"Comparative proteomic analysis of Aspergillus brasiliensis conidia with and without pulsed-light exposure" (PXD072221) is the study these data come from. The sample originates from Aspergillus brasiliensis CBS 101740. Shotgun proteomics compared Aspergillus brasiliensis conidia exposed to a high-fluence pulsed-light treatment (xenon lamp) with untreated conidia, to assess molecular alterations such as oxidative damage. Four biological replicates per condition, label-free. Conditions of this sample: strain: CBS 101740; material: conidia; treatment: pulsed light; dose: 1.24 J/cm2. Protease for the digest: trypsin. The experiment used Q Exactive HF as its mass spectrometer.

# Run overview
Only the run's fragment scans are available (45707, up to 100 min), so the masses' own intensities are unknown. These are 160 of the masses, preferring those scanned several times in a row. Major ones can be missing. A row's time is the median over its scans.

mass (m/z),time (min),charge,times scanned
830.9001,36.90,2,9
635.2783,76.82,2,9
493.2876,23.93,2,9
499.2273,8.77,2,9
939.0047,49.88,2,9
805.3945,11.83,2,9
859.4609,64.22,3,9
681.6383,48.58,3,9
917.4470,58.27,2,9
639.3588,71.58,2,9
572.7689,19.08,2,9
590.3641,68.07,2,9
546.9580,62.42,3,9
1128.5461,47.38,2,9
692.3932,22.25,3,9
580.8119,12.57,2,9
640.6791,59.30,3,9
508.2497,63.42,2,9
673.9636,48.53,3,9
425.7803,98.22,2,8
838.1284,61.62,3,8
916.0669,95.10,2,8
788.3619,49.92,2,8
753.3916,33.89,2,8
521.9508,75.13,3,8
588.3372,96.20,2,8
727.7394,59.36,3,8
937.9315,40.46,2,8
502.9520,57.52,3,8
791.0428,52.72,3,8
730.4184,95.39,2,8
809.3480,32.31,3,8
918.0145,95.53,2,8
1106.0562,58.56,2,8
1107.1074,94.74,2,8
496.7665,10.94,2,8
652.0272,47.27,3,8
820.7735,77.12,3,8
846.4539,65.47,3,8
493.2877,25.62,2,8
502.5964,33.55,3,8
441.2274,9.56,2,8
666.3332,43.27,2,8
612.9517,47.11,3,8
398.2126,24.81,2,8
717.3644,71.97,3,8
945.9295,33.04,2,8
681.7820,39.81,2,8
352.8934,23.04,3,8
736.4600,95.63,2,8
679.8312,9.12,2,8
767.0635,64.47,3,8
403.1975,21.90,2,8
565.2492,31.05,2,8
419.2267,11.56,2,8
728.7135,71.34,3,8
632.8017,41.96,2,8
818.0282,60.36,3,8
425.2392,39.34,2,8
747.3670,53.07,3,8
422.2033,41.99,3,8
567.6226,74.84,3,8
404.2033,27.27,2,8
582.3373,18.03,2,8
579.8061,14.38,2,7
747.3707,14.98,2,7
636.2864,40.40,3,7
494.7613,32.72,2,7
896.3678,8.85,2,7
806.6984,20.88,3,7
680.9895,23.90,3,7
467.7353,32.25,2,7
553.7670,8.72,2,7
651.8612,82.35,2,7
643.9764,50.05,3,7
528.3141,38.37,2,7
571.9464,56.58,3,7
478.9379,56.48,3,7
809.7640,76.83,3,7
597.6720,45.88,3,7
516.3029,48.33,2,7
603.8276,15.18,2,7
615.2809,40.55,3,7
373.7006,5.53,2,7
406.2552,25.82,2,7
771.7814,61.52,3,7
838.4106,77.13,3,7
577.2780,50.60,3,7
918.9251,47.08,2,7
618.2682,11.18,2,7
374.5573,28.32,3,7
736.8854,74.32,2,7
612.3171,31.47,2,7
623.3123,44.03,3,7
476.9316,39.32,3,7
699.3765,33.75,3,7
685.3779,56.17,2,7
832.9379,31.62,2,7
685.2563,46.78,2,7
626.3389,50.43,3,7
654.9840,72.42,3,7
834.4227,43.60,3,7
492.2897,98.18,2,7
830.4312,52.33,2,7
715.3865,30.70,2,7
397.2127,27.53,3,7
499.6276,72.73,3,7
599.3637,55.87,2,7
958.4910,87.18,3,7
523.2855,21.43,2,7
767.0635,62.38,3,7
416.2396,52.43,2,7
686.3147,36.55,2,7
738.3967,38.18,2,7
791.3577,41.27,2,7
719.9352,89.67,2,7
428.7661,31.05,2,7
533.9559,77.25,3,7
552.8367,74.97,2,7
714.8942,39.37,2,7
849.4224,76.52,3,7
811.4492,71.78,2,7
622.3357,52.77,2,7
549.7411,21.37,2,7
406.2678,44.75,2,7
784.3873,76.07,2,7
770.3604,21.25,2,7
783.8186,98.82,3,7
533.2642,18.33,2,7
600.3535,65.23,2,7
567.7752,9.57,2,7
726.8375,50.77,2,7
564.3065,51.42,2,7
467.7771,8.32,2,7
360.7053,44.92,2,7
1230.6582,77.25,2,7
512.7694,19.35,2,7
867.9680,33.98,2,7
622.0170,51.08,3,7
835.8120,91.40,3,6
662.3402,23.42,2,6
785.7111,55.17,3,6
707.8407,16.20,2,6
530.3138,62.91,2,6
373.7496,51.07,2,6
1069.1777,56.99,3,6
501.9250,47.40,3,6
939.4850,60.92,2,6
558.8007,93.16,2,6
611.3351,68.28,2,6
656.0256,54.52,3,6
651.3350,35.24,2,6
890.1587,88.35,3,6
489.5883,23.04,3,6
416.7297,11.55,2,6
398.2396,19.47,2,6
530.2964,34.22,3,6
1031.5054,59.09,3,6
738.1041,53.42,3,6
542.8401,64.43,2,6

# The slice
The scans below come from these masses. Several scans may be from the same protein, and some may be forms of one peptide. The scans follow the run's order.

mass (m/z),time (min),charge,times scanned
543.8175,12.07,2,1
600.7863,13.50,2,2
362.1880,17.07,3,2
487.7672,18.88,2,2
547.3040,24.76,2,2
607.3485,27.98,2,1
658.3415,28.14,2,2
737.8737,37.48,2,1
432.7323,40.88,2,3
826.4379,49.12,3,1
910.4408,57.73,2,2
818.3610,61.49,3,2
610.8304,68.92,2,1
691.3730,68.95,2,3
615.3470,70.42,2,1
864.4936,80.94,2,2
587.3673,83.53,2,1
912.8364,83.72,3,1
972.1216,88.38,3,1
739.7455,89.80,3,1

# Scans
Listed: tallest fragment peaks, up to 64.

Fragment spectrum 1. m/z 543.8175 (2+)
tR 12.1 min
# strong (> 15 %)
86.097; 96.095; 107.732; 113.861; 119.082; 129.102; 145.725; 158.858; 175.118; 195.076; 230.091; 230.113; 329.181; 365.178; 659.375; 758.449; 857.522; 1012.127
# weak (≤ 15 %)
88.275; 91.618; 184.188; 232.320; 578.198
Fragment ions:
- 175.118: y1 +R
- 659.375: y5
- 758.449: y6 +V
- 857.522: y7 +V
- 230.113: b2 +TQ
- 329.181: b3 +V
- 86.097: Imm-L/I
Best hit: TQVVENLKR
Match confidence: 99%
Source protein: histone deacetylase (ASPBRDRAFT_151301, A0A1L9UM48)

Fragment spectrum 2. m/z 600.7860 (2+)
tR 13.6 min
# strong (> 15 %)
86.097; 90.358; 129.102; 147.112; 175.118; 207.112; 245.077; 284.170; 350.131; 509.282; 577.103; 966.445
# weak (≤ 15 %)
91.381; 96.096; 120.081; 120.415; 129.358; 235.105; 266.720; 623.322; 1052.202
Fragment ions:
- 147.112: y1 +K
- 284.170: y2 +H
- 509.282: y4 +PQ
- 623.322: y5 +N
- 966.445: y8 +DEV
- 235.105: b2 +SF
- 350.131: b3 +D
- 129.102: y1-H2O
- 207.112: a2
- 245.077: int DE
- 120.081: Imm-F
Best hit: SFDEVNPQHK
Match confidence: 99%
Source protein: Xaa-Pro dipeptidyl-peptidase C-terminal domain-containing protein (ASPBRDRAFT_39116, A0A1L9UYB3)

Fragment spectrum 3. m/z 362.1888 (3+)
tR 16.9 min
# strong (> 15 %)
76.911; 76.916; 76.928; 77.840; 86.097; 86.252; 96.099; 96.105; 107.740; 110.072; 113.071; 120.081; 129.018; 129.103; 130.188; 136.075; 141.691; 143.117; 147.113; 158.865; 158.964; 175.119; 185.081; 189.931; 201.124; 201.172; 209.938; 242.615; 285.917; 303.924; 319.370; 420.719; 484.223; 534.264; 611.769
Fragment ions: no assignments
Best hit: no confident match

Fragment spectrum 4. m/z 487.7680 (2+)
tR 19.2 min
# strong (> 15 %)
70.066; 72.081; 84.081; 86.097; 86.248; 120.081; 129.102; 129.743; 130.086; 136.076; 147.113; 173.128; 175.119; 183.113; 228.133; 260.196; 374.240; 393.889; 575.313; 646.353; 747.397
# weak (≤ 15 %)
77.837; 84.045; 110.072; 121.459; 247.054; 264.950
Fragment ions:
- 175.119: y1 +R
- 575.313: y5
- 646.353: y6 +A
- 747.397: y7 +T
- 228.133: b3 +GAV
- 72.081: Imm-V
- 84.045: Imm-E-H2O
- 86.097: Imm-L/I
Best hit: GAVTAGITER
Match confidence: 90%
Source protein: Uncharacterized protein (ASPBRDRAFT_120581, A0A1L9URU5)

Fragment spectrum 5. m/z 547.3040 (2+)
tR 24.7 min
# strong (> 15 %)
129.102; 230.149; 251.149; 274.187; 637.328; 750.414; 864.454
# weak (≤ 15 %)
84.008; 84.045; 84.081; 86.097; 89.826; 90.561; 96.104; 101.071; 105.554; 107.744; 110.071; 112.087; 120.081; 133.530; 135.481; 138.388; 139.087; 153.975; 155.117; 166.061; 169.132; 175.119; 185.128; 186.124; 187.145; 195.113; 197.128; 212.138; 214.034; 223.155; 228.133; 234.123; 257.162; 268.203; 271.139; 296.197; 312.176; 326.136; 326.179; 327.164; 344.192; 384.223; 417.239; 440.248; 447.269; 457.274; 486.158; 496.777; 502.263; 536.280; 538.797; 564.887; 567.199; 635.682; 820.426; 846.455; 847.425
Fragment ions:
- 175.119: y1 +R
- 274.187: y2 +V
- 536.280: y4 +FD
- 637.328: y5 +T
- 750.414: y6 +L
- 864.454: y7 +N
- 496.777: y8 2+ +K
- 230.149: b2 +TK
- 344.192: b3 +N
- 457.274: b4 +L
- 820.426: b7 +TFD
- 257.162: y2-NH3
- 847.425: y7-NH3
- 212.138: b2-H2O
- 326.179: b3-H2O
- 327.164: b3-NH3
- 440.248: b4-NH3
- 228.133: int NL
- 84.081: Imm-K-NH3
- 86.097: Imm-L/I
- 112.087: Imm-R-NH3
- 120.081: Imm-F
Best hit: TKNLTFDVR
Match confidence: 99%
Source protein: Zn(2)-C6 fungal-type domain-containing protein (ASPBRDRAFT_57409, A0A1L9UB47)

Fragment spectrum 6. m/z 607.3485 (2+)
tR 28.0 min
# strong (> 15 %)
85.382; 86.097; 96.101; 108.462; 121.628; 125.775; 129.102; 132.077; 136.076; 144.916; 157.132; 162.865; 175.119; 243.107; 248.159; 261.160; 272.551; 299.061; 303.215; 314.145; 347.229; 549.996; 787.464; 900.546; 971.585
Fragment ions:
- 175.119: y1 +R
- 303.215: y2 +K
- 787.464: y6
- 900.546: y7 +I
- 971.585: y8 +A
- 243.107: b2 +NQ
- 314.145: b3 +A
- 86.097: Imm-L/I
Best hit: NQAIEIIEKR
Match confidence: 99%
Source protein: Phospho-2-dehydro-3-deoxyheptonate aldolase (ASPBRDRAFT_137439, A0A1L9U532)

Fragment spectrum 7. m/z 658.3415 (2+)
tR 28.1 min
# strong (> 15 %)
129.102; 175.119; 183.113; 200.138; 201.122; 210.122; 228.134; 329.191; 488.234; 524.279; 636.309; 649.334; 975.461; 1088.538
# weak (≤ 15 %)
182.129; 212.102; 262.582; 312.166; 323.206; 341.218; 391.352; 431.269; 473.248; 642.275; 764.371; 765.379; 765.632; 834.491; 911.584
Fragment ions:
- 175.119: y1 +R
- 329.191: y3 +PG
- 473.248: y5 +GS
- 636.309: y6 +Y
- 764.371: y7 +Q
- 975.461: y9 +PN
- 488.234: y9 2+
- 1088.538: y10 +L
- 228.134: b2 +QV
- 341.218: b3 +L
- 312.166: y3-NH3
- 210.122: b2-H2O
- 323.206: b3-H2O
- 200.138: a2
- 649.334: p-H2O 2+
- 212.102: int PN
Best hit: QVLPNQYGSPGR
Match confidence: 99%
Source protein: Xaa-Pro dipeptidyl-peptidase C-terminal domain-containing protein (ASPBRDRAFT_39116, A0A1L9UYB3)

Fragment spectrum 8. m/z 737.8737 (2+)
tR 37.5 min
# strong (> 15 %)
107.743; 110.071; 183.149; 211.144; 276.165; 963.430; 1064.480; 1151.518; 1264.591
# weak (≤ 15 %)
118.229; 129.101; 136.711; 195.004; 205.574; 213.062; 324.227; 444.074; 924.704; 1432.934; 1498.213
Fragment ions:
- 276.165: y2 +TR
- 963.430: y8
- 1064.480: y9 +T
- 1151.518: y10 +S
- 1264.591: y11 +I
- 211.144: b2 +PL
- 324.227: b3 +I
- 183.149: a2
Best hit: PLISTTEVNEDTR
Match confidence: 90%
Source protein: Phospho-2-dehydro-3-deoxyheptonate aldolase (ASPBRDRAFT_137439, A0A1L9U532)

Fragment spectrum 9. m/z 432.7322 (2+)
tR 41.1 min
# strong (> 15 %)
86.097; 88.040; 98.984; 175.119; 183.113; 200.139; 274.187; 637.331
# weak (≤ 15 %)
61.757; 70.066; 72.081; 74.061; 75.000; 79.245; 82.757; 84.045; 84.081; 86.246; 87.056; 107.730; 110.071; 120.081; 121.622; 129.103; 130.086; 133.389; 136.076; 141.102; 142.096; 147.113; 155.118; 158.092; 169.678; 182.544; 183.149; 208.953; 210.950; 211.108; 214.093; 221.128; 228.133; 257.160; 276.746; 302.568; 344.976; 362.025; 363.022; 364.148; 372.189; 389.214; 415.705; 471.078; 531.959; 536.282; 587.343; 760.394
Compared with scan 5, this peptide measures about 229.14 Da lighter. Recurring here: scan 5's y1, y2, y4 and y5. Moved by the same mass: scan 5's b4 to 228.133 (b2 here).
Fragment ions:
- 175.119: y1 +R
- 274.187: y2 +V
- 389.214: y3 +D
- 536.282: y4 +F
- 637.331: y5 +T
- 228.133: b2 +NL
- 158.092: y1-NH3
- 257.160: y2-NH3
- 372.189: y3-NH3
- 211.108: b2-NH3
- 87.056: a1
- 200.139: a2
- 364.148: int TFD
- 72.081: Imm-V
- 74.061: Imm-T
- 86.097: Imm-L/I
- 88.040: Imm-D
- 120.081: Imm-F
Best hit: NLTFDVR
Match confidence: 99%
Source protein: Zn(2)-C6 fungal-type domain-containing protein (ASPBRDRAFT_57409, A0A1L9UB47)

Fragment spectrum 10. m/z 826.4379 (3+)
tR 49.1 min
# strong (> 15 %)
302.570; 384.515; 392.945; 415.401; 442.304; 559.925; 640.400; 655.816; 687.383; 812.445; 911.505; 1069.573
Fragment ions:
- 442.304: y4
- 640.400: y6 +PT
- 812.445: y8 +GD
- 911.505: y9 +V
- 1069.573: y11 +GT
Best hit: KLDKDGNEVFYVGTVGDPTPVVK
Match confidence: 60%
Runners-up: another sequence or form (prob. 40%)
Source protein: Xaa-Pro dipeptidyl-peptidase C-terminal domain-containing protein (ASPBRDRAFT_39116, A0A1L9UYB3), if the peptide is right

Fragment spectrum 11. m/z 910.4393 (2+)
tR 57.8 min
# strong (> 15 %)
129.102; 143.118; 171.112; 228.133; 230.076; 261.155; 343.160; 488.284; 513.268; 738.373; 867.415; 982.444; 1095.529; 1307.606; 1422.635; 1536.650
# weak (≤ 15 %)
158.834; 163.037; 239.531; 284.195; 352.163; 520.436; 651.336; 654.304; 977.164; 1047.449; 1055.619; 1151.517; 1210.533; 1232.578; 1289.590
Fragment ions:
- 261.155: y2 +NK
- 488.284: y4 +NI
- 651.336: y5 +Y
- 738.373: y6 +S
- 867.415: y7 +E
- 982.444: y8 +D
- 1095.529: y9 +I
- 1307.606: y11 +PD
- 654.304: y11 2+
- 1422.635: y12 +D
- 171.112: b2 +GL
- 284.195: b3 +I
- 513.268: b5 +ND
- 129.102: y1-H2O
- 1289.590: y11-H2O
- 1151.517: b11-H2O
- 143.118: a2
- 228.133: int IN
- 230.076: int ND
- 343.160: int IND
Best hit: GLINDPDIDESYNINK
Match confidence: 99%
Source protein: Phospho-2-dehydro-3-deoxyheptonate aldolase (ASPBRDRAFT_137439, A0A1L9U532)

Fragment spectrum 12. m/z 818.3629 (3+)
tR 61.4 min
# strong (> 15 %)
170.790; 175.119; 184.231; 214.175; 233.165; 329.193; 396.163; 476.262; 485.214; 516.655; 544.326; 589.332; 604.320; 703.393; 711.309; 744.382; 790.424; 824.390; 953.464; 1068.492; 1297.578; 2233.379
Fragment ions: no assignments
Best hit: no confident match

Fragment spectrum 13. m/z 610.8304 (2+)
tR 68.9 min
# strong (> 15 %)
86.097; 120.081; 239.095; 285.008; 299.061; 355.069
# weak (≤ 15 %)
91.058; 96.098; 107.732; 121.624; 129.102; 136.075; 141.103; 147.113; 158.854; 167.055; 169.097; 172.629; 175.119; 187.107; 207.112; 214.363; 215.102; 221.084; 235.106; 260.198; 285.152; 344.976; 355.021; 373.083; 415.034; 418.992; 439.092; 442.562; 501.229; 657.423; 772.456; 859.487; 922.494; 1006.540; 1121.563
Fragment ions:
- 147.113: y1 +K
- 260.198: y2 +I
- 657.423: y6
- 772.456: y7 +D
- 859.487: y8 +S
- 1006.540: y9 +F
- 1121.563: y10 +D
- 215.102: b2 +VD
- 129.102: y1-H2O
- 187.107: a2
- 86.097: Imm-L/I
- 120.081: Imm-F
Best hit: VDFSDINAVIK
Match confidence: 99%
Source protein: 2-isopropylmalate synthase (ASPBRDRAFT_39403, A0A1L9URD3)

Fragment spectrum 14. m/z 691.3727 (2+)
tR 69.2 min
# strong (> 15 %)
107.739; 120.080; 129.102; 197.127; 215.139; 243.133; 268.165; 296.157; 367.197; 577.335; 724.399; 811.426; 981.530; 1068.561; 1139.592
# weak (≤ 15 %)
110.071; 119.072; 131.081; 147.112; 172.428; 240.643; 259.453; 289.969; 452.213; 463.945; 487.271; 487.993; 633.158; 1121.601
Fragment ions:
- 147.112: y1 +K
- 367.197: y3 +GY
- 577.335: y5 +PI
- 724.399: y6 +F
- 811.426: y7 +S
- 981.530: y9 +GL
- 1068.561: y10 +S
- 1139.592: y11 +A
- 243.133: b2 +EL
- 129.102: y1-H2O
- 1121.601: y11-H2O
- 296.157: b3-H2O
- 215.139: a2
- 268.165: int PIG
- 120.080: Imm-F
Best hit: ELASGLSFPIGYK
Match confidence: 99%
Source protein: Phospho-2-dehydro-3-deoxyheptonate aldolase (ASPBRDRAFT_137439, A0A1L9U532)

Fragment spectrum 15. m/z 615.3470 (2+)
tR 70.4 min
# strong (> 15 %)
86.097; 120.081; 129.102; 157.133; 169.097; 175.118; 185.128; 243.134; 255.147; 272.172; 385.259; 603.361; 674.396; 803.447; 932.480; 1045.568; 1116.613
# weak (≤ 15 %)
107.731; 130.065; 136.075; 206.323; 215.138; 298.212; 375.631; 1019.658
Fragment ions:
- 175.118: y1 +R
- 272.172: y2 +P
- 385.259: y3 +L
- 603.361: y5 +FA
- 674.396: y6 +A
- 803.447: y7 +E
- 932.480: y8 +E
- 1045.568: y9 +L
- 1116.613: y10 +A
- 185.128: b2 +IA
- 298.212: b3 +L
- 255.147: y2-NH3
- 157.133: a2
- 215.138: int LE-CO
- 243.134: int LE
- 86.097: Imm-L/I
- 120.081: Imm-F
Best hit: IALEEAFALPR
Match confidence: 99%
Source protein: Amidohydrolase-related domain-containing protein (ASPBRDRAFT_54194, A0A1L9UL92)

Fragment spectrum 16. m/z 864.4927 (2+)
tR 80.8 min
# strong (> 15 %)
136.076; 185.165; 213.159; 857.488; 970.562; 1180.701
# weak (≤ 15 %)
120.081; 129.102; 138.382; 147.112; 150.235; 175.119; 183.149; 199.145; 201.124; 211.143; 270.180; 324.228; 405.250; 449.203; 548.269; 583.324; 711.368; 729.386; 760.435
Fragment ions:
- 147.112: y1 +K
- 760.435: y6
- 857.488: y7 +P
- 970.562: y8 +L
- 1180.701: y10 +PL
- 213.159: b2 +VL
- 270.180: b3 +G
- 548.269: b5 +YD
- 129.102: y1-H2O
- 185.165: a2
- 183.149: int PL-CO
- 211.143: int PL
- 324.228: int PLL
- 449.203: int LGYD
- 583.324: int PPQFL
- 120.081: Imm-F
- 136.076: Imm-Y
Best hit: VLGYDPLLPPQFLQK
Match confidence: 99%
Source protein: Phospho-2-dehydro-3-deoxyheptonate aldolase (ASPBRDRAFT_137439, A0A1L9U532)

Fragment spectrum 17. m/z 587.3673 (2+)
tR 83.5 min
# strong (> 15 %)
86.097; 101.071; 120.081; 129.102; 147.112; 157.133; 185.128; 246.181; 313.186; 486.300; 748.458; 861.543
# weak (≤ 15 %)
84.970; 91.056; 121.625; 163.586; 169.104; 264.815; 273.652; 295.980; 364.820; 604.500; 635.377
Fragment ions:
- 147.112: y1 +K
- 246.181: y2 +V
- 635.377: y5 +EFL
- 748.458: y6 +L
- 861.543: y7 +L
- 185.128: b2 +AL
- 313.186: b3 +Q
- 129.102: y1-H2O
- 486.300: y8-H2O 2+
- 157.133: a2
- 86.097: Imm-L/I
- 101.071: Imm-Q
- 120.081: Imm-F
Best hit: ALQLLEFLVK
Match confidence: 99%
Source protein: ENTH domain-containing protein (ASPBRDRAFT_54640, A0A1L9UMI3)

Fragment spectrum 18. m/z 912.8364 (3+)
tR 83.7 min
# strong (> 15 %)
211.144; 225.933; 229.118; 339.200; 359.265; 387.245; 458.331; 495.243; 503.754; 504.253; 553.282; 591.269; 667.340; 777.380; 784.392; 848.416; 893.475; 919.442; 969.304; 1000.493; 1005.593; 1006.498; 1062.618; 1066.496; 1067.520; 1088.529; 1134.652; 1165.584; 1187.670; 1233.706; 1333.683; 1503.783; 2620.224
Fragment ions:
- 591.269: y5
- 777.380: y7 +SV
- 848.416: y8 +A
- 919.442: y9 +A
- 1066.496: y10 +F
- 1165.584: y11 +V
- 1503.783: y14 +PLQ
- 1005.593: b9
- 1134.652: b10 +E
- 1233.706: b11 +V
- 211.144: b4-NH3 2+
- 229.118: int EV
- 339.200: int PLQ
Best hit: KLVPLEPEVEVPLQVFAASVEETGR
Match confidence: 90%
Source protein: Sorting nexin-4 (ASPBRDRAFT_52713, A0A1L9USI9)
Likely co-fragmented peptide: QHAPVSGTVEVIDVIQGAAYLEVLVK, charge 3, m/z 912.50; its peaks: y3 359.265, y4 458.331, b10 1006.498, y10 1062.618

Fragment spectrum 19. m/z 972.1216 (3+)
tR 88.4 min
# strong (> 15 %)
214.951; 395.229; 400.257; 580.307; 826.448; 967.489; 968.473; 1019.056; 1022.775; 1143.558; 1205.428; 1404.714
Fragment ions:
- 395.229: y3 +FTK
- 580.307: y5 +NA
- 826.448: y7 +FV
- 1143.558: y10 +TDT
- 967.489: y17 2+
Best hit: TSTSTSDGSGVPGIFDNFTDTFVNAFTK selected as M+1
Match confidence: 60%
Runners-up: another sequence or form (prob. 40%)
Source protein: Sorting nexin-4 (ASPBRDRAFT_52713, A0A1L9USI9), if the peptide is right

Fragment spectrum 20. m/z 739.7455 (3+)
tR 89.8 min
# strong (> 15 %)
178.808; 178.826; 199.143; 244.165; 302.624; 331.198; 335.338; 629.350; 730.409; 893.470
Fragment ions:
- 244.165: y2 +PK
- 331.198: y3 +S
- 629.350: y6 +QGI
- 730.409: y7 +T
- 893.470: y8 +Y
Best hit: TGNVDLVTLALNLYTQGISPK
Match confidence: 90%
Source protein: 2-isopropylmalate synthase (ASPBRDRAFT_39403, A0A1L9URD3)

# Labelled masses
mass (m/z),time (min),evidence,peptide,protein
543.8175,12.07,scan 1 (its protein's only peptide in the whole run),TQVVENLKR,histone deacetylase (A0A1L9UM48) (rests on one peptide)
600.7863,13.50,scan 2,SFDEVNPQHK,Xaa-Pro dipeptidyl-peptidase C-terminal domain-containing protein (A0A1L9UYB3)
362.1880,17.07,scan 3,no label,-
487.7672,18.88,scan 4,GAVTAGITER,Uncharacterized protein (A0A1L9URU5)
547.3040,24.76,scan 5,TKNLTFDVR,Zn(2)-C6 fungal-type domain-containing protein (A0A1L9UB47)
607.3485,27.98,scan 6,NQAIEIIEKR,Phospho-2-dehydro-3-deoxyheptonate aldolase (A0A1L9U532)
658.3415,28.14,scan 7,QVLPNQYGSPGR,Xaa-Pro dipeptidyl-peptidase C-terminal domain-containing protein (A0A1L9UYB3)
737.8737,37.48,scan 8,PLISTTEVNEDTR,Phospho-2-dehydro-3-deoxyheptonate aldolase (A0A1L9U532)
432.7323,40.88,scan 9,NLTFDVR,Zn(2)-C6 fungal-type domain-containing protein (A0A1L9UB47)
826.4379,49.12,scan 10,KLDKDGNEVFYVGTVGDPTPVVK (uncertain),"Xaa-Pro dipeptidyl-peptidase C-terminal domain-containing protein (A0A1L9UYB3), if the peptide is right"
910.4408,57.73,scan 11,GLINDPDIDESYNINK,Phospho-2-dehydro-3-deoxyheptonate aldolase (A0A1L9U532)
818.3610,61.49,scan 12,no label,-
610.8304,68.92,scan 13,VDFSDINAVIK,2-isopropylmalate synthase (A0A1L9URD3)
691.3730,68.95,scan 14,ELASGLSFPIGYK,Phospho-2-dehydro-3-deoxyheptonate aldolase (A0A1L9U532)
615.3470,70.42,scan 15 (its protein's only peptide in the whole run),IALEEAFALPR,Amidohydrolase-related domain-containing protein (A0A1L9UL92) (rests on one peptide)
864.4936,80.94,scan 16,VLGYDPLLPPQFLQK,Phospho-2-dehydro-3-deoxyheptonate aldolase (A0A1L9U532)
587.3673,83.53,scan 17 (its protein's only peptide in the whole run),ALQLLEFLVK,ENTH domain-containing protein (A0A1L9UMI3) (rests on one peptide)
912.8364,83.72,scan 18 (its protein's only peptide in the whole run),KLVPLEPEVEVPLQVFAASVEETGR,Sorting nexin-4 (A0A1L9USI9) (rests on one peptide)
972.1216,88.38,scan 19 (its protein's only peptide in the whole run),TSTSTSDGSGVPGIFDNFTDTFVNAFTK selected as M+1 (uncertain),"Sorting nexin-4 (A0A1L9USI9), if the peptide is right (rests on one peptide)"
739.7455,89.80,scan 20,TGNVDLVTLALNLYTQGISPK,2-isopropylmalate synthase (A0A1L9URD3)

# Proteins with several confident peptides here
- Scans 2 and 7: 2 peptides of Xaa-Pro dipeptidyl-peptidase C-terminal domain-containing protein (ASPBRDRAFT_39116, A0A1L9UYB3). These scans cover residues 74-83 and 205-216 of its 582 residues. Scan 10 may belong here too.
- Scans 5 and 9: 2 peptides of Zn(2)-C6 fungal-type domain-containing protein (ASPBRDRAFT_57409, A0A1L9UB47). These scans cover residues 2-10 of its 743 residues.
- Scans 6, 8, 11, 14 and 16: 5 peptides of Phospho-2-dehydro-3-deoxyheptonate aldolase (ASPBRDRAFT_137439, A0A1L9U532). These scans cover residues 2-29, 46-55, 111-126 and 179-191 of its 371 residues.
- Scans 13 and 20: 2 peptides of 2-isopropylmalate synthase (ASPBRDRAFT_39403, A0A1L9URD3). These scans cover residues 284-315 of its 626 residues.